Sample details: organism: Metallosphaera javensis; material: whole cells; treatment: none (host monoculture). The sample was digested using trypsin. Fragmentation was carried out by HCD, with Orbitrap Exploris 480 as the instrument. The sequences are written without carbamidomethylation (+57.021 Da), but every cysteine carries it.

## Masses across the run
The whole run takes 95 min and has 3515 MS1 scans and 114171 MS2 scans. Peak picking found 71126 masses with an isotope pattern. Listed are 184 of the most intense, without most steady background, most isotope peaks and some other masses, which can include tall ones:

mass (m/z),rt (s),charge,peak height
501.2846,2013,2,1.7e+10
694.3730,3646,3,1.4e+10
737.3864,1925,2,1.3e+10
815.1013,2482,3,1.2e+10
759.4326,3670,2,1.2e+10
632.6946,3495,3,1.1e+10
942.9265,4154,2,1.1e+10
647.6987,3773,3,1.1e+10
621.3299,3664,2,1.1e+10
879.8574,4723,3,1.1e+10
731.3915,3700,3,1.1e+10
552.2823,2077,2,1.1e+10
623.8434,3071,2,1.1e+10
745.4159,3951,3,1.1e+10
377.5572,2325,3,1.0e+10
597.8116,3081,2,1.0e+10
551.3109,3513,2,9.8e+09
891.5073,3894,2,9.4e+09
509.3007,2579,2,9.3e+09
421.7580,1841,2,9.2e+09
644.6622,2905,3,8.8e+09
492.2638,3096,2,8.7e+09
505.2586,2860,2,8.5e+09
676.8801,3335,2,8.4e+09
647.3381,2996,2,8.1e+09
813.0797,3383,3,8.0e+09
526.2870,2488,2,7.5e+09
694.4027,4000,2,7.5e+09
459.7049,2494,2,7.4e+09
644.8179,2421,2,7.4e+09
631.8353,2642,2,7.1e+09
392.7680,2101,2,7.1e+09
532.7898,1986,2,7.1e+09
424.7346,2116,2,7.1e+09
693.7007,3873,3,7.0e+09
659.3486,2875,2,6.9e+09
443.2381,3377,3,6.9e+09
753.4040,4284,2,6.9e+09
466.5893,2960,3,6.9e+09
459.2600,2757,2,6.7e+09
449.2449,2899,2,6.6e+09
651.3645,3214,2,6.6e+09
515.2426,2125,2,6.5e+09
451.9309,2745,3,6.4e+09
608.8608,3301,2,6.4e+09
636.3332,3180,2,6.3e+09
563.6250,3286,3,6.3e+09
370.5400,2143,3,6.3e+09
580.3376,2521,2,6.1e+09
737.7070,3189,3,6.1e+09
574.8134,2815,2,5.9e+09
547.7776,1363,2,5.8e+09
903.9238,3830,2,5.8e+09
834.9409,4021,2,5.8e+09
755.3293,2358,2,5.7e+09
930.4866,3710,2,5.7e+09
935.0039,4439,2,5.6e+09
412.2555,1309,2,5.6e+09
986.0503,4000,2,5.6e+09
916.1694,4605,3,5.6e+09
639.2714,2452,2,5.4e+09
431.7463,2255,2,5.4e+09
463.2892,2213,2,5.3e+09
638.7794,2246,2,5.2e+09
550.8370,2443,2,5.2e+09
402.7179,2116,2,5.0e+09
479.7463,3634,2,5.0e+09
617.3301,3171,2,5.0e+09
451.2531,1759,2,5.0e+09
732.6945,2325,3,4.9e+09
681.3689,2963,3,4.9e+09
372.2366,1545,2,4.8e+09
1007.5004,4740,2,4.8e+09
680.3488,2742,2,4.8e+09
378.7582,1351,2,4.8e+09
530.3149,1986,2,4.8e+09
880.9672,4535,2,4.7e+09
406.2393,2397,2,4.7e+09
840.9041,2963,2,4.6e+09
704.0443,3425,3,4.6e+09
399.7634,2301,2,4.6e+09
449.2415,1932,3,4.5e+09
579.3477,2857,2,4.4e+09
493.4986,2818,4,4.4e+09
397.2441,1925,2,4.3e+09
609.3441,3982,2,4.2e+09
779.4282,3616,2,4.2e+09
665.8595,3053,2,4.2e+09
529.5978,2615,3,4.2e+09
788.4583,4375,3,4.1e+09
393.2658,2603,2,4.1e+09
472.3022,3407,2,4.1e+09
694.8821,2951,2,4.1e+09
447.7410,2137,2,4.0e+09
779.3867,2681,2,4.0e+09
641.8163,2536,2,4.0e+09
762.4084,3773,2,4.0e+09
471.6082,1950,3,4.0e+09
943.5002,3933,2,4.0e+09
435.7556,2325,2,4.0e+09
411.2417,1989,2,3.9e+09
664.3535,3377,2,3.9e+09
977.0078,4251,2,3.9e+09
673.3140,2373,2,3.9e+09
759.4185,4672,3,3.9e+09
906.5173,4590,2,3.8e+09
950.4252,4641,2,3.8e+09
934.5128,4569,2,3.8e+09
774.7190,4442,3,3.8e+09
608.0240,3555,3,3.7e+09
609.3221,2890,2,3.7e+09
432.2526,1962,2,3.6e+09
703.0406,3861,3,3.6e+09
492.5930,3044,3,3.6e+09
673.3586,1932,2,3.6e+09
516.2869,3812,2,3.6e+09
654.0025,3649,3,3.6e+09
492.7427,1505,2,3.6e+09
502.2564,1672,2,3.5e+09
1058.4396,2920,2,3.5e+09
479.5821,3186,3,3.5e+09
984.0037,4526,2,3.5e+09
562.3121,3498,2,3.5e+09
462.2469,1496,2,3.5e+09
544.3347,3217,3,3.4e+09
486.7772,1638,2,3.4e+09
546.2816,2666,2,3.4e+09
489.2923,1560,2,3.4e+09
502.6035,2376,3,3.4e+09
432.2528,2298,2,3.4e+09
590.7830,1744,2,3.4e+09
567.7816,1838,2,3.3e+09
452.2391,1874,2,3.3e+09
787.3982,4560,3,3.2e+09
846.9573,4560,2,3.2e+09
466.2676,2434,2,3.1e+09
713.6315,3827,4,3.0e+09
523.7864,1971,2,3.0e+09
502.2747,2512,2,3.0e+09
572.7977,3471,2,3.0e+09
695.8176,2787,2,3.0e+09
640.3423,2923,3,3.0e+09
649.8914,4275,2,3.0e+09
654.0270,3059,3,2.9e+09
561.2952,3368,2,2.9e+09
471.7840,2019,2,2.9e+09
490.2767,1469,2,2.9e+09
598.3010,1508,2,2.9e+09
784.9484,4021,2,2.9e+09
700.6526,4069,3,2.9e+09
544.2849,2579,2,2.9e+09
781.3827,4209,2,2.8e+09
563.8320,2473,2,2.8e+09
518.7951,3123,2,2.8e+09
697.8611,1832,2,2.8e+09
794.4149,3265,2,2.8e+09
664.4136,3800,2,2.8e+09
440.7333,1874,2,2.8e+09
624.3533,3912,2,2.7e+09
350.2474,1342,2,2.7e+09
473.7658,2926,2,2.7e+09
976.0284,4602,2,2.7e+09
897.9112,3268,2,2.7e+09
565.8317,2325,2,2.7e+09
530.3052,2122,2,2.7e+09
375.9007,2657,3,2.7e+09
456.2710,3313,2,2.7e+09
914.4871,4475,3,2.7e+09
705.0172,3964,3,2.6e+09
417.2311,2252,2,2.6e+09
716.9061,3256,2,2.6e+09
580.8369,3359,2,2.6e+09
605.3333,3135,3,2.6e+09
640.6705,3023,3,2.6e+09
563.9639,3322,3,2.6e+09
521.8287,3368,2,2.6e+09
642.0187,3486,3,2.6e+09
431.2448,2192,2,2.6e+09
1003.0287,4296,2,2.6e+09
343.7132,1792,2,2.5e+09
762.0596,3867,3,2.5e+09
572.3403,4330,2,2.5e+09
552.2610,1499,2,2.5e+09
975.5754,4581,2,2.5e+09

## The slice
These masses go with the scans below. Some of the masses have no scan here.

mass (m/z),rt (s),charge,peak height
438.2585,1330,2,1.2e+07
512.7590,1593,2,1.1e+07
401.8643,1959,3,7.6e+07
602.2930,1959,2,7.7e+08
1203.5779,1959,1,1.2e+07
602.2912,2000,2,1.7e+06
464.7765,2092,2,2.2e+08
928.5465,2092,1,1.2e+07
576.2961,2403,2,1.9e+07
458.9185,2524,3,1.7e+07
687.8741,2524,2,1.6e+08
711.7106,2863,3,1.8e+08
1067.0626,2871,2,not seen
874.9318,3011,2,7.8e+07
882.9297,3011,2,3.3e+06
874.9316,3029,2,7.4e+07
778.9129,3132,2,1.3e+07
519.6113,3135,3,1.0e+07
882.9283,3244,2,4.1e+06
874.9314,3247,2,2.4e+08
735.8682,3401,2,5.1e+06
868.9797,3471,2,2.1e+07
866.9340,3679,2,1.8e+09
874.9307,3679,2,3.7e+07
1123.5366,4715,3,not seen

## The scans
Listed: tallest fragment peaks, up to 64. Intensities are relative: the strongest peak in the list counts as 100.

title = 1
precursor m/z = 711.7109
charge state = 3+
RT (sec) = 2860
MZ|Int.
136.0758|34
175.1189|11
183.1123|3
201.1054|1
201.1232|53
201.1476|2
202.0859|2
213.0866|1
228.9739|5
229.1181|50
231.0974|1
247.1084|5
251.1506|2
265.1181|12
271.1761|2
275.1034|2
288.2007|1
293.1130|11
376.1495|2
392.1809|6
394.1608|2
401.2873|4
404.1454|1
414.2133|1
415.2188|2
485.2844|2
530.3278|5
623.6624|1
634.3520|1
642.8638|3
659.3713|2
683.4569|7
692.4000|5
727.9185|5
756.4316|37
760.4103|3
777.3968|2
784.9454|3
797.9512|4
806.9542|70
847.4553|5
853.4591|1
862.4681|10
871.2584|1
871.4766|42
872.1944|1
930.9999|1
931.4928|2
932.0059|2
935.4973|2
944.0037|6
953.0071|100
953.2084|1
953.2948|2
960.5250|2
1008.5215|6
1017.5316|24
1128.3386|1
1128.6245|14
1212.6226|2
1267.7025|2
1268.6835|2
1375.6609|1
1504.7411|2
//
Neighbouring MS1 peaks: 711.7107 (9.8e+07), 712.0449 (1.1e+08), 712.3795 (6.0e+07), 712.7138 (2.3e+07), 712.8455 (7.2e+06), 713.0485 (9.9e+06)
First choice: VEYETGAVRPALSTEEIIR
Conf.: 0.99
Fragment matches:
953.0071	y17++
806.9542	y15++
201.1232	a2
229.1181	b2
871.4766	y16++
756.4316	y14++
136.0758	Y immonium
1017.5316	y18++
1128.6245	y10
265.1181	internal-EY-CO
175.1189	y1
293.1130	internal-EY
862.4681	y16-H2O++
1008.5215	y18-H2O++
944.0037	y17-H2O++
392.1809	b3
530.3278	y4
727.9185	y13++
847.4553	y7
692.4000	y12++
401.2873	y3
797.9512	y15-H2O++
642.8638	y11++
271.1761	y2-NH3
1267.7025	y11-NH3
275.1034	internal-EY-H2O
376.1495	internal-YET-H2O
659.3713	y5
394.1608	internal-YET
960.5250	y8
201.1476	y3++
415.2188	y7-H2O++
634.3520	y11-NH3++
213.0866	internal-ET-H2O
288.2007	y2
231.0974	internal-ET

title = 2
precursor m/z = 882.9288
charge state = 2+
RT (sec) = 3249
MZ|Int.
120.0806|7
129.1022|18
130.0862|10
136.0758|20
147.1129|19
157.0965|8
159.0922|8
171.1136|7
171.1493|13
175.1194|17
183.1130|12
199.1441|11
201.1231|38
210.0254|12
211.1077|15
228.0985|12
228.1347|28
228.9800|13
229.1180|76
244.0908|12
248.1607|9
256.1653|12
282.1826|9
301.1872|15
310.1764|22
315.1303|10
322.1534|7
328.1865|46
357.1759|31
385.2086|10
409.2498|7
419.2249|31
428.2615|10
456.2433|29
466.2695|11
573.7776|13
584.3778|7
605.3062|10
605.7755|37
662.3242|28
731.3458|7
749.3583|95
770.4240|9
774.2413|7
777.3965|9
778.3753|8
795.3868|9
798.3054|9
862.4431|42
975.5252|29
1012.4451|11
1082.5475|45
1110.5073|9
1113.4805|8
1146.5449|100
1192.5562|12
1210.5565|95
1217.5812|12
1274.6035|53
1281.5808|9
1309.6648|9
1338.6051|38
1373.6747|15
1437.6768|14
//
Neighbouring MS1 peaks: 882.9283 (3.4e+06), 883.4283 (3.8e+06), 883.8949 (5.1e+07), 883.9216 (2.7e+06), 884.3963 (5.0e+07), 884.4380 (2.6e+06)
First choice: EVVVGAPTTLM(+15.99)EAEM(+15.99)R
Conf.: 0.99
Fragment matches:
1146.5449	y10-CH4SO
1210.5565	y10
229.1180	b2
1274.6035	y12-CH4SO
328.1865	b3
201.1231	a2
1338.6051	y12
605.7755	y10++
228.1347	internal-VGA
310.1764	b3-H2O
175.1194	y1
211.1077	b2-H2O
1373.6747	y13-CH4SO
1437.6768	y13
573.7776	y10-CH4SO++
1217.5812	y11-CH4SO
256.1653	internal-VVG
1012.4451	y8
466.2695	b5-H2O
798.3054	y6
1281.5808	y11
1113.4805	y9
409.2498	b4-H2O
322.1534	y2

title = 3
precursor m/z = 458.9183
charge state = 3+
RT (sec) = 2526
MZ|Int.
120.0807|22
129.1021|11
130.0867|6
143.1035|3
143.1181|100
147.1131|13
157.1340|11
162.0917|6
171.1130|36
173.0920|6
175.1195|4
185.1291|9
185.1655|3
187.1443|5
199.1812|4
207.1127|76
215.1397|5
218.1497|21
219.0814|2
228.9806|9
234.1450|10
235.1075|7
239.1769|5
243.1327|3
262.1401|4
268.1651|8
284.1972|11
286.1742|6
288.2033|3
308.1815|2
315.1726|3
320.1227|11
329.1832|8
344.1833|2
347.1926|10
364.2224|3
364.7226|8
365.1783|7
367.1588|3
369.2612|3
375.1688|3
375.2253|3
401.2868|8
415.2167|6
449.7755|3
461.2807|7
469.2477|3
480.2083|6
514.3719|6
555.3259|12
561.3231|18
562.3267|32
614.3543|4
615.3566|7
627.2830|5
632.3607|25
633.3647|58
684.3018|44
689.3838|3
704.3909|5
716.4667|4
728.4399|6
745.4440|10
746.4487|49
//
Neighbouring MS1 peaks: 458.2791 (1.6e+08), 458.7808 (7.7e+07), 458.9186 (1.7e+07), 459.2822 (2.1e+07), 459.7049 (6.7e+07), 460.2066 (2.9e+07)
First choice: RIVADMNSLLDK
Conf.: 0.90
Fragment matches:
147.1131	y1
555.3259	b5
129.1021	y1-H2O
130.0867	y1-NH3
262.1401	y2
375.2253	y3
369.2612	b3
689.3838	y6

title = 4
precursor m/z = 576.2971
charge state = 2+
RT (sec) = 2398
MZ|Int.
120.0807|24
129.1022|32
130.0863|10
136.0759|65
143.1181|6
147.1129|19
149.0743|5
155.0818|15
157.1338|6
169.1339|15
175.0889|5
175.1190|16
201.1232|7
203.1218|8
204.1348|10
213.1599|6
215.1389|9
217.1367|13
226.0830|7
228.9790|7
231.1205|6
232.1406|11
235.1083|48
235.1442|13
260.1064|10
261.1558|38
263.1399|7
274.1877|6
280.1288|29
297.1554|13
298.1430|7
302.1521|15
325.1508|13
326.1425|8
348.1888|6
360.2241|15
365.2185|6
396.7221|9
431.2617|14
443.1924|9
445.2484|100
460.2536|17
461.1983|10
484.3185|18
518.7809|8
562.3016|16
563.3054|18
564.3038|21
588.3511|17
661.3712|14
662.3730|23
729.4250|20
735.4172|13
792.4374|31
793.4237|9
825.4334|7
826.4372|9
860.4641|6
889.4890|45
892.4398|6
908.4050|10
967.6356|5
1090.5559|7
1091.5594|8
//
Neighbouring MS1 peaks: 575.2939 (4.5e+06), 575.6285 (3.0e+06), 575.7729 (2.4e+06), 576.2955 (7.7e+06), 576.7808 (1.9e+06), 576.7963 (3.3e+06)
First choice: unassigned

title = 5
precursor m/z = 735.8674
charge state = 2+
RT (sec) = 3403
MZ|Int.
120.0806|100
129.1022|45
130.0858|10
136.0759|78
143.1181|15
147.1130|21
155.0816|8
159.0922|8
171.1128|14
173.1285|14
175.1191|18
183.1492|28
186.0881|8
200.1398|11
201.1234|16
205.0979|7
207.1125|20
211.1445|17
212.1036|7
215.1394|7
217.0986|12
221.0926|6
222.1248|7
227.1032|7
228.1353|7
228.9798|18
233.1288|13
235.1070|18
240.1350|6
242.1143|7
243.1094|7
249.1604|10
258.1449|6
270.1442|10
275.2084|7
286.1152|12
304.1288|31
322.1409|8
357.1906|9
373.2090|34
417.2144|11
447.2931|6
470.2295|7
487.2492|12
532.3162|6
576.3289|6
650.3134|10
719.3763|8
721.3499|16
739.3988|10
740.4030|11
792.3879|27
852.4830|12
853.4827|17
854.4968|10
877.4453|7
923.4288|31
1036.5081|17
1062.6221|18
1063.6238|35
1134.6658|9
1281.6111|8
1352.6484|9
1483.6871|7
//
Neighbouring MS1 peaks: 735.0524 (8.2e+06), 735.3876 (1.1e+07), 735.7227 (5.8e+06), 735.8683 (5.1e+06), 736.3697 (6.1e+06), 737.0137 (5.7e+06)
First choice: FSSLLMAAYNPEK
Conf.: 0.99
Fragment matches:
120.0806	F immonium
136.0759	Y immonium
129.1022	y1-H2O
373.2090	y3
923.4288	y8
304.1288	b3-H2O
792.3879	y7
147.1130	y1
207.1125	a2
235.1070	b2
1036.5081	y9
721.3499	y6
201.1234	internal-SL
173.1285	internal-SL-CO
217.0986	b2-H2O
487.2492	y4
417.2144	b4-H2O
130.0858	y1-NH3
650.3134	y5
322.1409	b3
227.1032	internal-PE
212.1036	internal-NP
470.2295	y4-NH3
258.1449	y2-H2O
Probably mixed in: FGQGYISGPYAPILYETAKK/3 at m/z 735.05, with b2 205.0979, y2 275.2084, y4 447.2931, y6 739.3988, y7 852.4830, y9 1062.6221

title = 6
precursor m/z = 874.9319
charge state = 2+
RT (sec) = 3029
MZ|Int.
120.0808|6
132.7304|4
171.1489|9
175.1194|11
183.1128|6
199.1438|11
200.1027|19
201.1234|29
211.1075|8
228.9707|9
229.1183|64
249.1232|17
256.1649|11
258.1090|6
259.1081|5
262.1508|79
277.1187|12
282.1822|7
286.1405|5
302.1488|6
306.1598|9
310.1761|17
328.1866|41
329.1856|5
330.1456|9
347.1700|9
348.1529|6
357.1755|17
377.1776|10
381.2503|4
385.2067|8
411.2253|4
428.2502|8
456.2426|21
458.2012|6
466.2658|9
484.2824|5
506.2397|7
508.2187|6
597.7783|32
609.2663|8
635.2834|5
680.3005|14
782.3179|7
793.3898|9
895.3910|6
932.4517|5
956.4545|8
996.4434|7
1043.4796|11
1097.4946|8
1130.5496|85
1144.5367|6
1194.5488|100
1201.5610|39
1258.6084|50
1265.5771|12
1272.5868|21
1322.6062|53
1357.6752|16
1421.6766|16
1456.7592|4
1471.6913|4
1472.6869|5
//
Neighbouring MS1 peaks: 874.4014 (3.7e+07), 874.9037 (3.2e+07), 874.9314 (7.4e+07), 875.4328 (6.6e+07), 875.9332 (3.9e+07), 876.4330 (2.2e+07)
Relative to scan 2, this peptide measures about 15.99 Da lighter. Shared peaks include scan 2's b2, b3 and y1. Moved by the same mass: that scan's y2 to 306.1598, y6 to 782.3179, y8 to 996.4434, y9 to 1097.4946, y10 to 1194.5488.
First choice: EVVVGAPTTLM(+15.99)EAEMR
Conf.: 0.99
Fragment matches:
1194.5488	y10
1130.5496	y10-CH4SO
229.1183	b2
1322.6062	y12
1258.6084	y12-CH4SO
328.1866	b3
597.7783	y10++
201.1234	a2
310.1761	b3-H2O
1357.6752	y13-CH4SO
1421.6766	y13
1265.5771	y11
175.1194	y1
199.1438	internal-VV
256.1649	internal-VVG
171.1489	internal-VV-CO
466.2658	b5-H2O
306.1598	y2
1097.4946	y9
211.1075	b2-H2O
996.4434	y8
782.3179	y6
506.2397	y4
932.4517	y8-CH4SO
635.2834	y5

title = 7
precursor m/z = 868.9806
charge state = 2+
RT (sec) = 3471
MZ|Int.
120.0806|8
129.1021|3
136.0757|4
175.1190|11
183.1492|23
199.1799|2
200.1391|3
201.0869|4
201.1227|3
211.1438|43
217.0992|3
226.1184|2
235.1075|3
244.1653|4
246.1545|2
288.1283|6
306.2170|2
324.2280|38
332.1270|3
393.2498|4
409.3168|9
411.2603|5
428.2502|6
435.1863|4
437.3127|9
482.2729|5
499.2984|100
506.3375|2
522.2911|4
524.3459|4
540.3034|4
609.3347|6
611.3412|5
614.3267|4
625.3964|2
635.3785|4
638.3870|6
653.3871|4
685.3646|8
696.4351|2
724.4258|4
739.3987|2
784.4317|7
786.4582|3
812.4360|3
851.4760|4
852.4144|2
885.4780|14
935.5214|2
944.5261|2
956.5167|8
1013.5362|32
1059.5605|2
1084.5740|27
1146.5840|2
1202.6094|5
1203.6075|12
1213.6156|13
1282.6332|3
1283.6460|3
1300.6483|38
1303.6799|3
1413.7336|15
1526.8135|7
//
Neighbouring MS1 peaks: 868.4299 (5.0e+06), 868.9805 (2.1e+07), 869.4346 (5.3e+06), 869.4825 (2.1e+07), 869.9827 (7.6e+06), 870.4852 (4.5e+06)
First choice: LPLLSEAGATVADPQVR
Conf.: 0.99
Fragment matches:
499.2984	y4
211.1438	b2
324.2280	b3
1300.6483	y13
1013.5362	y10
1084.5740	y11
183.1492	a2
1413.7336	y14
885.4780	y8
1213.6156	y12
175.1190	y1
437.3127	b4
409.3168	a4
685.3646	y6
956.5167	y9
1526.8135	y15
784.4317	y7
611.3412	internal-PLLSEA
411.2603	internal-PLLS
482.2729	y4-NH3
201.0869	internal-EA
724.4258	b7
653.3871	b6
540.3034	internal-PLLSE
524.3459	b5
614.3267	y5
635.3785	b6-H2O
812.4360	y16++
1283.6460	y13-H2O iso1
1282.6332	y13-H2O
201.1227	internal-LS
306.2170	b3-H2O
506.3375	b5-H2O
935.5214	b10-H2O
226.1184	internal-PQ
625.3964	a6

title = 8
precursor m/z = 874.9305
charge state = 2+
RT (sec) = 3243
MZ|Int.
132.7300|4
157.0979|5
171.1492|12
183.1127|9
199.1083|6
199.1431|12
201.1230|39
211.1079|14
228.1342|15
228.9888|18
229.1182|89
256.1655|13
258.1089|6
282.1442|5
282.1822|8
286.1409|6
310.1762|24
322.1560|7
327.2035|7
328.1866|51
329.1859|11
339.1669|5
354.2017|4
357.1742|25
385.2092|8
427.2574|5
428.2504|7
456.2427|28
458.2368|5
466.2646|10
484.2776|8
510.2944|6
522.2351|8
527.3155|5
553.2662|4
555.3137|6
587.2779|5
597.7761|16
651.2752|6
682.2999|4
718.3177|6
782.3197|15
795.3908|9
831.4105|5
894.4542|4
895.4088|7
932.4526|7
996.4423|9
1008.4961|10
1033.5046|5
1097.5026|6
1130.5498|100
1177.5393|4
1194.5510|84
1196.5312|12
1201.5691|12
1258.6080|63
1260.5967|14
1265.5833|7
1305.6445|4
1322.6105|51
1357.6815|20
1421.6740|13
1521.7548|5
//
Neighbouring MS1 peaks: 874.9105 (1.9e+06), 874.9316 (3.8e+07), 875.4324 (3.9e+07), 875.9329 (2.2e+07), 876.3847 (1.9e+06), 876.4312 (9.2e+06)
Same precursor as scan 6, but 4 min later. A modification may sit on another residue here, which would move the fragments between the two sites. Shared peaks include scan 6's y6, y8, y9, y10, y10++, y11, y12 and y13.
First choice: EVVVGAPTTLMEAEM(+15.99)R
Conf.: 0.99
Fragment matches:
1130.5498	y10-CH4SO
229.1182	b2
1194.5510	y10
1258.6080	y12-CH4SO
1322.6105	y12
328.1866	b3
201.1230	a2
310.1762	b3-H2O
1357.6815	y13-CH4SO
597.7761	y10++
228.1342	internal-VGA
782.3197	y6
211.1079	b2-H2O
256.1655	internal-VVG
1421.6740	y13
199.1431	internal-VV
171.1492	internal-VV-CO
466.2646	b5-H2O
996.4423	y8
522.2351	y4
484.2776	b5
932.4526	y8-CH4SO
1265.5833	y11
895.4088	y7
322.1560	y2
327.2035	internal-VVGA
651.2752	y5
199.1083	internal-PT
718.3177	y6-CH4SO
1097.5026	y9
555.3137	b6
527.3155	a6
1033.5046	y9-CH4SO
157.0979	internal-VG
427.2574	b4
587.2779	y5-CH4SO
458.2368	y4-CH4SO
1177.5393	y10-NH3

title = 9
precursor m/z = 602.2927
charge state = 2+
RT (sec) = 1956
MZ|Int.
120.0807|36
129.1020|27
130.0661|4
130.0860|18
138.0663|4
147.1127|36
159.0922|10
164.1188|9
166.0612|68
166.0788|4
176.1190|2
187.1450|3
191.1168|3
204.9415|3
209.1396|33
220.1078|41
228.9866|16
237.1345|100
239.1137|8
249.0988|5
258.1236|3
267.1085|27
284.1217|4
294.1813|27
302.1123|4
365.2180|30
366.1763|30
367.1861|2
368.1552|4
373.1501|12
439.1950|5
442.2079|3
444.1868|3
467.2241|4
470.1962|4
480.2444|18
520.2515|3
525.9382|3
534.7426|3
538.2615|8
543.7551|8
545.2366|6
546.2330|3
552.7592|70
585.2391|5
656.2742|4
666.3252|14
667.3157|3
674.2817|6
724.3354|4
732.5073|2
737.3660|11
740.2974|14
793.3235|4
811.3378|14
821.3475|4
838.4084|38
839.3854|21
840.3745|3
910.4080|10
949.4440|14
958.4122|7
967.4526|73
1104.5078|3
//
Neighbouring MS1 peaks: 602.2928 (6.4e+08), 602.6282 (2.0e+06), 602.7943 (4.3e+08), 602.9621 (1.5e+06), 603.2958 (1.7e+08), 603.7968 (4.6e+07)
First choice: VHETAWDAFK
Conf.: 0.99
Fragment matches:
237.1345	b2
967.4526	y8
552.7592	y9++
838.4084	y7
120.0807	F immonium
147.1127	y1
209.1396	a2
365.2180	y3
366.1763	b3
267.1085	internal-HE
129.1020	y1-H2O
294.1813	y2
130.0860	y1-NH3
480.2444	y4
666.3252	y5
949.4440	y8-H2O
373.1501	internal-AWD
737.3660	y6
910.4080	b8
159.0922	W immonium
543.7551	y9-H2O++
239.1137	internal-HE-CO
538.2615	b5
439.1950	internal-HETA
249.0988	internal-HE-H2O
368.1552	internal-HET
302.1123	internal-WD
724.3354	b6
467.2241	b4
444.1868	internal-AWDA
520.2515	b5-H2O
1104.5078	y9
258.1236	internal-AW

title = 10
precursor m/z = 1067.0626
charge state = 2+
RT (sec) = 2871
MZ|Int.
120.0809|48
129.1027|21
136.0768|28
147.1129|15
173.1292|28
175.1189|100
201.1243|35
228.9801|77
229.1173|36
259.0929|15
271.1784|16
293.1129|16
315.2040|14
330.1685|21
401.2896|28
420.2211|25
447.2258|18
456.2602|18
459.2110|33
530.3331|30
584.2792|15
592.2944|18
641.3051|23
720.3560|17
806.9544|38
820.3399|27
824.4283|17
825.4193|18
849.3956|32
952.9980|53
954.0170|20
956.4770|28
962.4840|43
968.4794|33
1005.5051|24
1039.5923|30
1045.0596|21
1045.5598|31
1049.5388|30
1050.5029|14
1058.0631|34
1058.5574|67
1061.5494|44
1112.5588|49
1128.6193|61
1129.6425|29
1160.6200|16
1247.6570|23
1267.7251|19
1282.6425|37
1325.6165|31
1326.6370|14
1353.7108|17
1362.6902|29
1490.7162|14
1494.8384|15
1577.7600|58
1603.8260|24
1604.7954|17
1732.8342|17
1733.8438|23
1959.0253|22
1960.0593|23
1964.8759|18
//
Same neutral mass as scan 1, in a different charge state and at about the same time. The peaks in common include that scan's b2, y1, y3, y4, y10, y15++ and y17++.
First choice: VEYETGAVRPALSTEEIIR
Conf.: 0.90
Fragment matches:
175.1189	y1
1058.5574	prec-NH3++
1128.6193	y10
952.9980	y17++
806.9544	y15++
229.1173	b2
201.1243	a2
1058.0631	prec-H2O++
849.3956	b8
530.3331	y4
401.2896	y3
136.0768	Y immonium
1005.5051	b9
1603.8260	b15
1733.8438	b16 iso1
1959.0253	b18
1267.7251	y11-NH3
1732.8342	b16
271.1784	y2-NH3
1494.8384	y14-NH3
Probably mixed in: SLEEVSQDSVVLEQSQETK/2 at m/z 1068.02, with y1 147.1129, b3 330.1685, b4 459.2110, y5 592.2944, y6 720.3560, y8 962.4840, y9 1061.5494, y10 1160.6200, y14 1577.7600

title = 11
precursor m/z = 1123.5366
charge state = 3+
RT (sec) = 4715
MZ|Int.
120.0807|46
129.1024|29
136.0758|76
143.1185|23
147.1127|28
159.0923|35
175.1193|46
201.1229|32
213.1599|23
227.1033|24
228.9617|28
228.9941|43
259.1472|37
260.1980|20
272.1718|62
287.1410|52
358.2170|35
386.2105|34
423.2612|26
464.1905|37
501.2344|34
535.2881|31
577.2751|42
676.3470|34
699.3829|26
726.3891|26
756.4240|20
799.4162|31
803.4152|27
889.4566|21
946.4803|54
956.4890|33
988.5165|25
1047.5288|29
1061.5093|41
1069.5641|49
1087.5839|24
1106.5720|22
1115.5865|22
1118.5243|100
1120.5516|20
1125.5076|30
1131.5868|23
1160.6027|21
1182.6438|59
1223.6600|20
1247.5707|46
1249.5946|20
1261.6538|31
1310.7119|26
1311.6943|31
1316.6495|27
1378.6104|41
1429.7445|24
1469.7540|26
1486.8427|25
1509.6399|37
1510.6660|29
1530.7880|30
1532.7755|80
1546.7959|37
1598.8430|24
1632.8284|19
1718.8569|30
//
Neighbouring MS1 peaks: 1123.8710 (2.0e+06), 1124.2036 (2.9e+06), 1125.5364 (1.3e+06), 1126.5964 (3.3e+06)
First choice: RGLGNTVEELIQSAEYVMMEGN(+0.98)GNVVLCER
Conf.: 0.98
Fragment matches:
1118.5243	y10
136.0758	Y immonium
1182.6438	b11
946.4803	y8
1069.5641	b10
175.1193	y1
1247.5707	y11
577.2751	y4
1061.5093	y9
1378.6104	y12
464.1905	y3
1509.6399	y13
676.3470	y5
956.4890	b9
799.4162	b15++
535.2881	b10++
1310.7119	b12
699.3829	b13++
726.3891	b14-NH3++
889.4566	y7

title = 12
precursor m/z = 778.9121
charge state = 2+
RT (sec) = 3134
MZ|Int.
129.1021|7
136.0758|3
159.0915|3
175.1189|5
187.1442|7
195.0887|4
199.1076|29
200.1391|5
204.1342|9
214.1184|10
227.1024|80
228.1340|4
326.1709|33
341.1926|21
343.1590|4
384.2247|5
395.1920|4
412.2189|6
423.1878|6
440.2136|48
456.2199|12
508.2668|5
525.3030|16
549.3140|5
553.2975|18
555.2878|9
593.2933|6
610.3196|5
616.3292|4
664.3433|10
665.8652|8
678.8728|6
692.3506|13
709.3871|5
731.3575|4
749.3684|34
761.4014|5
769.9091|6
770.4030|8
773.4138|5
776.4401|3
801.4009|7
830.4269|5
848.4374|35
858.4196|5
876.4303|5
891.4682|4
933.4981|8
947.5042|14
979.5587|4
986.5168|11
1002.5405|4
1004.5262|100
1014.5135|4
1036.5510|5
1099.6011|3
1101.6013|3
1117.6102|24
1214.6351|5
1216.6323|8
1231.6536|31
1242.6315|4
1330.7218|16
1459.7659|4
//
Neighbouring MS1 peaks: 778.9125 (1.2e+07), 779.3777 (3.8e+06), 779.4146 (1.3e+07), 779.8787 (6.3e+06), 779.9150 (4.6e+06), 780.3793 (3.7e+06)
First choice: PEVNIGVVGHVDHGK
Conf.: 0.99
Fragment matches:
1004.5262	y10
227.1024	b2
440.2136	b4
848.4374	y8
749.3684	y7
326.1709	b3
1231.6536	y12
199.1076	a2
1117.6102	y11
341.1926	y3
553.2975	b5
1330.7218	y13
525.3030	a5
947.5042	y9
692.3506	y6
456.2199	y4
986.5168	y10-H2O
214.1184	internal-VN
204.1342	y2
555.2878	y5
1216.6323	b12
665.8652	y13++
770.4030	prec-NH3++
129.1021	y1-H2O
423.1878	b4-NH3
593.2933	b6-NH3
412.2189	a4
769.9091	prec-H2O++
384.2247	internal-VNIG
1214.6351	y12-NH3
610.3196	b6
709.3871	b7
830.4269	y8-H2O
200.1391	internal-NI-CO
731.3575	y7-H2O
1002.5405	b10
616.3292	y12++
195.0887	internal-GH
343.1590	internal-EVN
1459.7659	y14
228.1340	internal-NI
1101.6013	b11
1099.6011	y11-H2O

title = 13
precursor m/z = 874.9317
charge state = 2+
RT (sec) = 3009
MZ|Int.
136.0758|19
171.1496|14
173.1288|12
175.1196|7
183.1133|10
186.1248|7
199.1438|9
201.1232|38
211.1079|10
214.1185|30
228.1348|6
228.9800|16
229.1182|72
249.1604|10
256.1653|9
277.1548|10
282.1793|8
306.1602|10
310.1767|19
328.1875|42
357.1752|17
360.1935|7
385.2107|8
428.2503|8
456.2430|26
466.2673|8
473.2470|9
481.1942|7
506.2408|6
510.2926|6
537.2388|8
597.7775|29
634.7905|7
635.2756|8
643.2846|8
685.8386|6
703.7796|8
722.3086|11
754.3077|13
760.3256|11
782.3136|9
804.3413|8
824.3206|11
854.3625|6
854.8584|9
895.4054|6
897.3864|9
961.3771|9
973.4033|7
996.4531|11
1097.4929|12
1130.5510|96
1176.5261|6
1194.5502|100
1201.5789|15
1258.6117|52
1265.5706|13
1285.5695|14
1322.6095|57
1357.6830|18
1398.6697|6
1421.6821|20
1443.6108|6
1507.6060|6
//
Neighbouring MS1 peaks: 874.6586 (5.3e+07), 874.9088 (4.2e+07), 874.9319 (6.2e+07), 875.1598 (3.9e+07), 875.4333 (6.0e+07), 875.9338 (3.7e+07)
Same precursor as scan 6 and at about the same time. Shared peaks include scan 6's y6, y8, y9, y10, y10++, y11, y12 and y13.
First choice: EVVVGAPTTLM(+15.99)EAEMR
Conf.: 0.99
Fragment matches:
1194.5502	y10
1130.5510	y10-CH4SO
229.1182	b2
1322.6095	y12
1258.6117	y12-CH4SO
328.1875	b3
201.1232	a2
597.7775	y10++
1421.6821	y13
310.1767	b3-H2O
1357.6830	y13-CH4SO
171.1496	internal-VV-CO
1265.5706	y11
1097.4929	y9
996.4531	y8
306.1602	y2
211.1079	b2-H2O
256.1653	internal-VVG
782.3136	y6
199.1438	internal-VV
466.2673	b5-H2O
635.2756	y5
175.1196	y1
228.1348	internal-VGA
1176.5261	y10-H2O
895.4054	y7
506.2408	y4
Probably mixed in: VNVNTGDREDQGILYLTVTGTSAEHGDDGM(+15.99)TGR/4 at m/z 874.41, with b2 214.1185, y8 824.3206, y9 961.3771, b13 1398.6697, y15 1507.6060

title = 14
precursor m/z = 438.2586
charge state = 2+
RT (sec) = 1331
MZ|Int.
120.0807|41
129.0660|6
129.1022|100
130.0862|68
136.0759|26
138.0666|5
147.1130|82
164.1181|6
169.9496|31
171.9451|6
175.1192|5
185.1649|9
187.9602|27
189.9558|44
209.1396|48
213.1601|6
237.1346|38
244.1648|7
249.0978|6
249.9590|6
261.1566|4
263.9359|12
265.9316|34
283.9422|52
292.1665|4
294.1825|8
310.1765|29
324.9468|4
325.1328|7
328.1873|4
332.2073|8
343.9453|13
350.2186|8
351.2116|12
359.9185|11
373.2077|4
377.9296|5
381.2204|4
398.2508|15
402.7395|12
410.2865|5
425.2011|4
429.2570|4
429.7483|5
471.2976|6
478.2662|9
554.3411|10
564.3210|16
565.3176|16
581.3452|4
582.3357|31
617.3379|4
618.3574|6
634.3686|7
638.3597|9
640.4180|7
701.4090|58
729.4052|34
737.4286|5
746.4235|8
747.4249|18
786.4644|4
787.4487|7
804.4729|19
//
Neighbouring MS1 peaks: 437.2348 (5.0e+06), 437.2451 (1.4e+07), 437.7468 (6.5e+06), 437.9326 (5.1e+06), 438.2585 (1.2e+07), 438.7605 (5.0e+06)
First choice: AGLRPSFK
Conf.: 0.99
Fragment matches:
129.1022	y1-H2O
147.1130	y1
130.0862	y1-NH3
701.4090	a7
120.0807	F immonium
729.4052	b7
582.3357	b6
804.4729	y7
564.3210	b6-H2O
398.2508	b4
402.7395	y7++
554.3411	a6
478.2662	y4
294.1825	y2
634.3686	y5
787.4487	y7-NH3
129.0660	b2
429.7483	prec-NH3++
617.3379	y5-NH3
429.2570	prec-H2O++
786.4644	y7-H2O

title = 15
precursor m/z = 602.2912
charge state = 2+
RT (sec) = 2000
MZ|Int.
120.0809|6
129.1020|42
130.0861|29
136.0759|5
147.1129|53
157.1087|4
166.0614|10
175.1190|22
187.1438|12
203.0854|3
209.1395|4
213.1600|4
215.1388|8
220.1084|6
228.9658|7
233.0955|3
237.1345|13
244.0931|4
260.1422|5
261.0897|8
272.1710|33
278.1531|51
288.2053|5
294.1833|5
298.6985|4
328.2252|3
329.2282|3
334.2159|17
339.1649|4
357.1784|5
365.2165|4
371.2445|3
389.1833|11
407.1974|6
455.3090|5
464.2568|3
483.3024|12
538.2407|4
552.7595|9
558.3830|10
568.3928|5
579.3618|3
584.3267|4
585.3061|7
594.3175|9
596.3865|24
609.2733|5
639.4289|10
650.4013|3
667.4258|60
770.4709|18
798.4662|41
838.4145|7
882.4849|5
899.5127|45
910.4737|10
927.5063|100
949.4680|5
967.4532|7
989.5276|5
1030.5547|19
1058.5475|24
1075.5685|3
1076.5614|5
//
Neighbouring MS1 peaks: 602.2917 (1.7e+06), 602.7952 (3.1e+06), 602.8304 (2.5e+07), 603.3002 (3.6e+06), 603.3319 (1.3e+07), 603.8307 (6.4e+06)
The same precursor as scan 9. Recurring here: scan 9's b2, y1, y2, y3, y7, y8 and y9++.
First choice: VHETAWDAFK
Conf.: 0.99
Fragment matches:
147.1129	y1
129.1020	y1-H2O
130.0861	y1-NH3
237.1345	b2
552.7595	y9++
967.4532	y8
838.4145	y7
120.0809	F immonium
294.1833	y2
365.2165	y3
209.1395	a2
Probably mixed in: RVAGVLAMEMK/2 at m/z 602.83, with y2 278.1531, y3 407.1974, b5 483.3024, y4 538.2407, b6 596.3865, y5 609.2733, b7 667.4258, b8 798.4662, b9 927.5063, b10 1058.5475

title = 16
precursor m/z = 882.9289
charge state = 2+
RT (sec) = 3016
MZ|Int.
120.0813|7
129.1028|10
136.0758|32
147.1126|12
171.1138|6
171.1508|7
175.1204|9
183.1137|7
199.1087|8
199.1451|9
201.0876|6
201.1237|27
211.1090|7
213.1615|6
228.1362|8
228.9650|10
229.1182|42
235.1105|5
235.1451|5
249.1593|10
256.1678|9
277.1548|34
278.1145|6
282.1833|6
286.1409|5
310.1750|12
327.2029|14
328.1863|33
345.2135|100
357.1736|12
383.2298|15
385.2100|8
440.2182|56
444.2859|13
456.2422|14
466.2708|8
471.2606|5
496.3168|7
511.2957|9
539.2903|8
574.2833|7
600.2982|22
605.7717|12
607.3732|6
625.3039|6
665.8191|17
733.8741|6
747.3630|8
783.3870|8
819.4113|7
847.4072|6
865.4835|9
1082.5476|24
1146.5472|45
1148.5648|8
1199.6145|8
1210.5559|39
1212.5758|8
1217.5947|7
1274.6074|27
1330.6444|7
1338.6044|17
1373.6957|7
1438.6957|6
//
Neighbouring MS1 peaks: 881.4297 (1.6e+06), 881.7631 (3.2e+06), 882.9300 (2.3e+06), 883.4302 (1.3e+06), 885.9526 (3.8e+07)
Same precursor as scan 2, but 4 min earlier. Shared peaks include scan 2's b2, b3, y1, y10, y10++ and y12.
First choice: EVVVGAPTTLM(+15.99)EAEM(+15.99)R
Conf.: 0.90
Fragment matches:
1146.5472	y10-CH4SO
229.1182	b2
1210.5559	y10
328.1863	b3
1274.6074	y12-CH4SO
201.1237	a2
1338.6044	y12
327.2029	internal-VVGA
605.7717	y10++
310.1750	b3-H2O
175.1204	y1
256.1678	internal-VVG
228.1362	internal-VGA
466.2708	b5-H2O
211.1090	b2-H2O

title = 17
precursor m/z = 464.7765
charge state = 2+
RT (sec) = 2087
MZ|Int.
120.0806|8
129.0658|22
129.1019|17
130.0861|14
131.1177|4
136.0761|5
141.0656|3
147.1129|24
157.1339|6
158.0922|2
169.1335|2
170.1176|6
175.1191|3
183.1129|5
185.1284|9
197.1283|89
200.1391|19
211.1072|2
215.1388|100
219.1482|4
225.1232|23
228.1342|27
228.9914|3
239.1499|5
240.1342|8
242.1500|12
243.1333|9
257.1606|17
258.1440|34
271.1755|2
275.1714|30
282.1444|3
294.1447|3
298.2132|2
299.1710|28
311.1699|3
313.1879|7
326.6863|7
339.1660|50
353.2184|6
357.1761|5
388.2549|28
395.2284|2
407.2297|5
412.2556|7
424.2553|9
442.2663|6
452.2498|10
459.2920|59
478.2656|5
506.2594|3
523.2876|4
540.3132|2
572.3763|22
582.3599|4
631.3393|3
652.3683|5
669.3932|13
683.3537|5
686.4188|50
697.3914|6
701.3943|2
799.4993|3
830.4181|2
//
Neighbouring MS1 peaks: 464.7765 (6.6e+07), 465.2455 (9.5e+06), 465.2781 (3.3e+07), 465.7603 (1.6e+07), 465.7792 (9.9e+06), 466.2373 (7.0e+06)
First choice: EINLAIQK
Conf.: 0.99
Fragment matches:
215.1388	a2
459.2920	y4
686.4188	y6
339.1660	b3-H2O
258.1440	y2-NH3
275.1714	y2
388.2549	y3
299.1710	internal-NLA
228.1342	internal-IN
147.1129	y1
225.1232	b2-H2O
572.3763	y5
200.1391	internal-IN-CO
257.1606	y2-H2O
129.1019	y1-H2O
130.0861	y1-NH3
669.3932	y6-NH3
242.1500	internal-IQ
452.2498	b4-H2O
243.1333	b2
185.1284	internal-LA
313.1879	internal-AIQ
412.2556	internal-INLA
442.2663	y4-NH3
157.1339	internal-LA-CO
357.1761	b3
523.2876	b5-H2O
799.4993	y7
298.2132	internal-LAI

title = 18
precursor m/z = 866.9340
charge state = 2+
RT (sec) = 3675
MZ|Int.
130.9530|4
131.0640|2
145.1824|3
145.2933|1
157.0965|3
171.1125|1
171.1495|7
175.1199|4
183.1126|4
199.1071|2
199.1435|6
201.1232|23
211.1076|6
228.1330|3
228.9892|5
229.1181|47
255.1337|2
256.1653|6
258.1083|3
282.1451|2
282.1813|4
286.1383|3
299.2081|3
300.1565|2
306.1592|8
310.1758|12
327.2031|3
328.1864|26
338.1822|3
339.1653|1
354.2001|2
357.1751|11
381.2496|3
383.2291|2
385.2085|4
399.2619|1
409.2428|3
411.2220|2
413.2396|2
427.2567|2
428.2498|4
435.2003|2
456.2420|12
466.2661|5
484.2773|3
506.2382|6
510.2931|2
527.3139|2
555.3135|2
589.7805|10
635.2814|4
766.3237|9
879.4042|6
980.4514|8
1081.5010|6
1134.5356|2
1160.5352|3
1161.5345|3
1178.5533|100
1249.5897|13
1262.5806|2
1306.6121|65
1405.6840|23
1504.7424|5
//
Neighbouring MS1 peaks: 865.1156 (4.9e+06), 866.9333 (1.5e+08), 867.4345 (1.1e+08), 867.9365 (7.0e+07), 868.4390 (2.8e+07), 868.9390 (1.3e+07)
Relative to scan 8, the neutral mass is about 15.99 Da lighter. Shared peaks include that scan's b2, b3, b4, b5 and b6. Moved by the same mass: scan 8's y2 to 306.1592, y4 to 506.2382, y5 to 635.2814, y6 to 766.3237, y7 to 879.4042.
First choice: EVVVGAPTTLMEAEMR
Conf.: 0.99
Fragment matches:
1178.5533	y10
1306.6121	y12
229.1181	b2
328.1864	b3
1405.6840	y13
201.1232	a2
1249.5897	y11
310.1758	b3-H2O
589.7805	y10++
766.3237	y6
306.1592	y2
980.4514	y8
171.1495	internal-VV-CO
256.1653	internal-VVG
211.1076	b2-H2O
199.1435	internal-VV
879.4042	y7
506.2382	y4
1081.5010	y9
466.2661	b5-H2O
1504.7424	y14
635.2814	y5
175.1199	y1
409.2428	b4-H2O
1161.5345	y10-NH3
327.2031	internal-VVGA
1160.5352	y10-H2O
157.0965	internal-VG
484.2773	b5
228.1330	internal-VGA
555.3135	b6
427.2567	b4
300.1565	internal-PTT
199.1071	internal-PT
282.1451	internal-PTT-H2O
435.2003	y3
413.2396	internal-PTTL
171.1125	internal-PT-CO
399.2619	a4

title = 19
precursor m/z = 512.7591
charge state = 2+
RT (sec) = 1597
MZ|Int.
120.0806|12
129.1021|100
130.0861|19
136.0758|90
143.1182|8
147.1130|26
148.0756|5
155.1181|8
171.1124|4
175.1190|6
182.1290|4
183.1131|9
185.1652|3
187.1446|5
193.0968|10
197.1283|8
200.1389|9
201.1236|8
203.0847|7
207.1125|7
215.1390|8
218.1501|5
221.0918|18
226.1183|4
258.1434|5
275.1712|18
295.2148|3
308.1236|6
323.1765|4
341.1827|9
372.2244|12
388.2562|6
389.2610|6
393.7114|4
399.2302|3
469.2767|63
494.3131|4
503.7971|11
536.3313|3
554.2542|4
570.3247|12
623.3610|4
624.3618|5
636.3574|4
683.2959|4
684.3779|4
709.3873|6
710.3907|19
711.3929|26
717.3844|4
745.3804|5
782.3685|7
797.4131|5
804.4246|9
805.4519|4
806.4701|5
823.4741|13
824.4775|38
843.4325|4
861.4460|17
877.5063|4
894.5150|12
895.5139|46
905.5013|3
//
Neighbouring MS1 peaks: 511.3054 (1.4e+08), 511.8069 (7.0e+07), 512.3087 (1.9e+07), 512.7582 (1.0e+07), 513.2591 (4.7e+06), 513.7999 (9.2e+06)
First choice: YGSFTPPQK
Conf.: 0.99
Fragment matches:
129.1021	y1-H2O
136.0758	Y immonium
469.2767	y4
147.1130	y1
130.0861	y1-NH3
275.1712	y2
221.0918	b2
861.4460	y8
570.3247	y5
372.2244	y3
120.0806	F immonium
193.0968	a2
804.4246	y7
308.1236	b3
258.1434	y2-NH3
393.7114	y7-H2O++
843.4325	y8-H2O
226.1183	internal-PQ

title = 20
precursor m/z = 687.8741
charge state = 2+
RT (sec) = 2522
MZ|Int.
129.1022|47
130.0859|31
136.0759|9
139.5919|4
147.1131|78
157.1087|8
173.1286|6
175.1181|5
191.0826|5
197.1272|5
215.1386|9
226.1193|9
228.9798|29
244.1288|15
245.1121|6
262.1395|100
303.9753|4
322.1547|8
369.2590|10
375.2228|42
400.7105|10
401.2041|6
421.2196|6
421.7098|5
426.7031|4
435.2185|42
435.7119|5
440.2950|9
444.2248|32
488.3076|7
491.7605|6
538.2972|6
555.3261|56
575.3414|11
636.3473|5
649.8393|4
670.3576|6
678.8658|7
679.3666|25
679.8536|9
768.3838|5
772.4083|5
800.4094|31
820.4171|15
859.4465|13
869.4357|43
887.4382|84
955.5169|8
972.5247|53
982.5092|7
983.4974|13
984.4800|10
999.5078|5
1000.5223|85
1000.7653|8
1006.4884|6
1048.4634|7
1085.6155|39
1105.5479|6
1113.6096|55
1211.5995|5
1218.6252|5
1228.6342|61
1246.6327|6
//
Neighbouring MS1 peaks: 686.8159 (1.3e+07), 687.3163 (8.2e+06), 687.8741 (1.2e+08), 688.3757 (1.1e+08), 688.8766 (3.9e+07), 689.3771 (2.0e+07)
The same neutral mass as scan 3, in a different charge state and at about the same time. Shared peaks include that scan's b3, b5, y1, y2 and y3.
First choice: RIVADMNSLLDK
Conf.: 0.99
Fragment matches:
262.1395	y2
1000.5223	b9
887.4382	b8
147.1131	y1
1228.6342	b11
555.3261	b5
1113.6096	b10
972.5247	a9
129.1022	y1-H2O
869.4357	b8-H2O
375.2228	y3
435.2185	b8-H2O++
1085.6155	a10
444.2248	b8++
800.4094	b7
130.0859	y1-NH3
679.3666	prec-NH3++
820.4171	y7
244.1288	y2-H2O
983.4974	b9-NH3
859.4465	a8
575.3414	y5
369.2590	b3
400.7105	b7++
440.2950	b4
982.5092	b9-H2O
488.3076	y4
678.8658	prec-H2O++
245.1121	y2-NH3
1006.4884	y9
1105.5479	y10
491.7605	b9-H2O++
538.2972	b5-NH3
1218.6252	y11
1211.5995	b11-NH3
435.7119	b8-NH3++
772.4083	a7

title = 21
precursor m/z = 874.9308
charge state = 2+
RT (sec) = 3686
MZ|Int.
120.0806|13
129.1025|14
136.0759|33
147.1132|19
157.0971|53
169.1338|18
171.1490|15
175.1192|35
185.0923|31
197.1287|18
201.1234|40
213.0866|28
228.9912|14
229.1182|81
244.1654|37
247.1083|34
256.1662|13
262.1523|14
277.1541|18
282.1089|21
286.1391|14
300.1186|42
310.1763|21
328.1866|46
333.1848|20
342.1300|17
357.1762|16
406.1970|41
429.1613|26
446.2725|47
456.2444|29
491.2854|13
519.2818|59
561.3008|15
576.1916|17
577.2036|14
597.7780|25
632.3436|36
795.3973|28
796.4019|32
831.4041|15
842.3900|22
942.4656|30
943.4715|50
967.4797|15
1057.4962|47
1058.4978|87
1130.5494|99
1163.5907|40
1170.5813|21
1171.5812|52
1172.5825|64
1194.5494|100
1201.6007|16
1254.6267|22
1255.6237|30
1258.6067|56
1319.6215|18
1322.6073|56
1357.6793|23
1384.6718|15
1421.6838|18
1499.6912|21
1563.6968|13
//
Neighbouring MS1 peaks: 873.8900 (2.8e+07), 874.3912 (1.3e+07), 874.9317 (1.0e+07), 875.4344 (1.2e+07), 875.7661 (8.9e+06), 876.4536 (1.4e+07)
Same precursor as scan 8, but 7 min later. A modification may sit on another residue here, which would move the fragments between the two sites. Recurring here: scan 8's b2, b3, y10, y10++, y12 and y13.
First choice: EVVVGAPTTLM(+15.99)EAEMR
Conf.: 0.75
Not ruled out: EVVVGAPTTLMEAEM(+15.99)R, probability 0.15
Fragment matches for the first candidate:
1194.5494	y10
1130.5494	y10-CH4SO
229.1182	b2
1258.6067	y12-CH4SO
1322.6073	y12
328.1866	b3
201.1234	a2
175.1192	y1
597.7780	y10++
1357.6793	y13-CH4SO
310.1763	b3-H2O
1421.6838	y13
831.4041	y7-CH4SO
256.1662	internal-VVG

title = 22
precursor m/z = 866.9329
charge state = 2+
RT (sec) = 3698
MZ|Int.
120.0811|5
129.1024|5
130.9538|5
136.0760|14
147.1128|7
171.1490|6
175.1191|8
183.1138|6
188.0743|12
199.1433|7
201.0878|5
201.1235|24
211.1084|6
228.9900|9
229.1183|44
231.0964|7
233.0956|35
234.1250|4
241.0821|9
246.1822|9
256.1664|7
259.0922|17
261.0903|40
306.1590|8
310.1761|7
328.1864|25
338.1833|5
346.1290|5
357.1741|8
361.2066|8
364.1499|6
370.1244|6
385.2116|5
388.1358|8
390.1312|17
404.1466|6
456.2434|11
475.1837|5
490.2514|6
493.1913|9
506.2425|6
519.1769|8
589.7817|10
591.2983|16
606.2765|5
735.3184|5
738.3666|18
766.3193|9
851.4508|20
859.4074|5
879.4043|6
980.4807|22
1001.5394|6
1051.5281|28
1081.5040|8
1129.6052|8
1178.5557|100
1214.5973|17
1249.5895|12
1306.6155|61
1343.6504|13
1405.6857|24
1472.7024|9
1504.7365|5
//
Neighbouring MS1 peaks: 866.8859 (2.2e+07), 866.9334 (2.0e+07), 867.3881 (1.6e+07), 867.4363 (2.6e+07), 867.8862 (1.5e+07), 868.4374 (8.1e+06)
Same precursor as scan 18 and at about the same time. Recurring here: that scan's y7, y9, y10, y10++, y11, y12, y13 and y14.
First choice: EVVVGAPTTLMEAEMR
Conf.: 0.99
Fragment matches:
1178.5557	y10
1306.6155	y12
229.1183	b2
261.0903	internal-ME
233.0956	internal-ME-CO
328.1864	b3
201.1235	a2
1405.6857	y13
1249.5895	y11
589.7817	y10++
766.3193	y6
306.1590	y2
1081.5040	y9
175.1191	y1
199.1433	internal-VV
256.1664	internal-VVG
310.1761	b3-H2O
506.2425	y4
879.4043	y7
171.1490	internal-VV-CO
211.1084	b2-H2O
201.0878	internal-EA
1504.7365	y14

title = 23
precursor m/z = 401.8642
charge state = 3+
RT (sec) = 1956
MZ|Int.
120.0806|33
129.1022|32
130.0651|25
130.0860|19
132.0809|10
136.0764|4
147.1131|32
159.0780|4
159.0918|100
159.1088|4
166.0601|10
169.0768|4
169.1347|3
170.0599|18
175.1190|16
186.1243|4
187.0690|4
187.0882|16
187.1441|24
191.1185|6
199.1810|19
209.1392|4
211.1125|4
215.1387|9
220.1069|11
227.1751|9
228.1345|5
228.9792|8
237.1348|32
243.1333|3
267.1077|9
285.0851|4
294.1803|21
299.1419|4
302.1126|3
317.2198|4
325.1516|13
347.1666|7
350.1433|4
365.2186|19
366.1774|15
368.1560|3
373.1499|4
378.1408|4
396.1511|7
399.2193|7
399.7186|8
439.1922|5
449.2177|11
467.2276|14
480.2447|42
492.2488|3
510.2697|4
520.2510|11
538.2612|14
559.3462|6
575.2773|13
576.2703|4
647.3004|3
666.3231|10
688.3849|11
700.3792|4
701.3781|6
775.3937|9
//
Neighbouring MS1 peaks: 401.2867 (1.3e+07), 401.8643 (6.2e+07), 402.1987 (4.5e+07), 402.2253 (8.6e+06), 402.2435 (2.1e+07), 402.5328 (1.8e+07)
Same neutral mass as scan 9, at another charge and at about the same time. Shared peaks include that scan's b3, b4, b5, y1, y2, y3, y4 and y5.
First choice: VHETAWDAFK
Conf.: 0.99
Fragment matches:
159.0918	W immonium
480.2447	y4
120.0806	F immonium
147.1131	y1
129.1022	y1-H2O
237.1348	b2
294.1803	y2
130.0860	y1-NH3
365.2186	y3
366.1774	b3
467.2276	b4
538.2612	b5
325.1516	y5-NH3++
449.2177	b4-H2O
520.2510	b5-H2O
666.3231	y5
267.1077	internal-HE
439.1922	internal-HETA
373.1499	internal-AWD
510.2697	a5
350.1433	internal-HET-H2O
209.1392	a2
368.1560	internal-HET
302.1126	internal-WD

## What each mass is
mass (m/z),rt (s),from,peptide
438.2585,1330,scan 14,AGLRPSFK
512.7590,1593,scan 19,YGSFTPPQK
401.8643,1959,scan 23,VHETAWDAFK
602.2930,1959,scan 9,VHETAWDAFK
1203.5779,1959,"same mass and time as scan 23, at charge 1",VHETAWDAFK
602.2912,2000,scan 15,VHETAWDAFK
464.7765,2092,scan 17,EINLAIQK
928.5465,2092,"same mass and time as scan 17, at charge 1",EINLAIQK
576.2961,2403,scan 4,unlabelled
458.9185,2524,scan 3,RIVADMNSLLDK
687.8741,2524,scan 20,RIVADMNSLLDK
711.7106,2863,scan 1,VEYETGAVRPALSTEEIIR
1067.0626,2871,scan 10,VEYETGAVRPALSTEEIIR
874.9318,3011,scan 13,EVVVGAPTTLM(+15.99)EAEMR
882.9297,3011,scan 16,EVVVGAPTTLM(+15.99)EAEM(+15.99)R
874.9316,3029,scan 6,EVVVGAPTTLM(+15.99)EAEMR
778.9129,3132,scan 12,PEVNIGVVGHVDHGK
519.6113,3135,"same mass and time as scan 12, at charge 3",PEVNIGVVGHVDHGK
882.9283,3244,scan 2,EVVVGAPTTLM(+15.99)EAEM(+15.99)R
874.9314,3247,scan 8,EVVVGAPTTLMEAEM(+15.99)R
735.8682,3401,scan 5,FSSLLMAAYNPEK
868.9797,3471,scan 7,LPLLSEAGATVADPQVR
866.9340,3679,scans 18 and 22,EVVVGAPTTLMEAEMR
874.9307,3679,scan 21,EVVVGAPTTLM(+15.99)EAEMR (site uncertain)
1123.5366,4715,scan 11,RGLGNTVEELIQSAEYVMMEGN(+0.98)GNVVLCER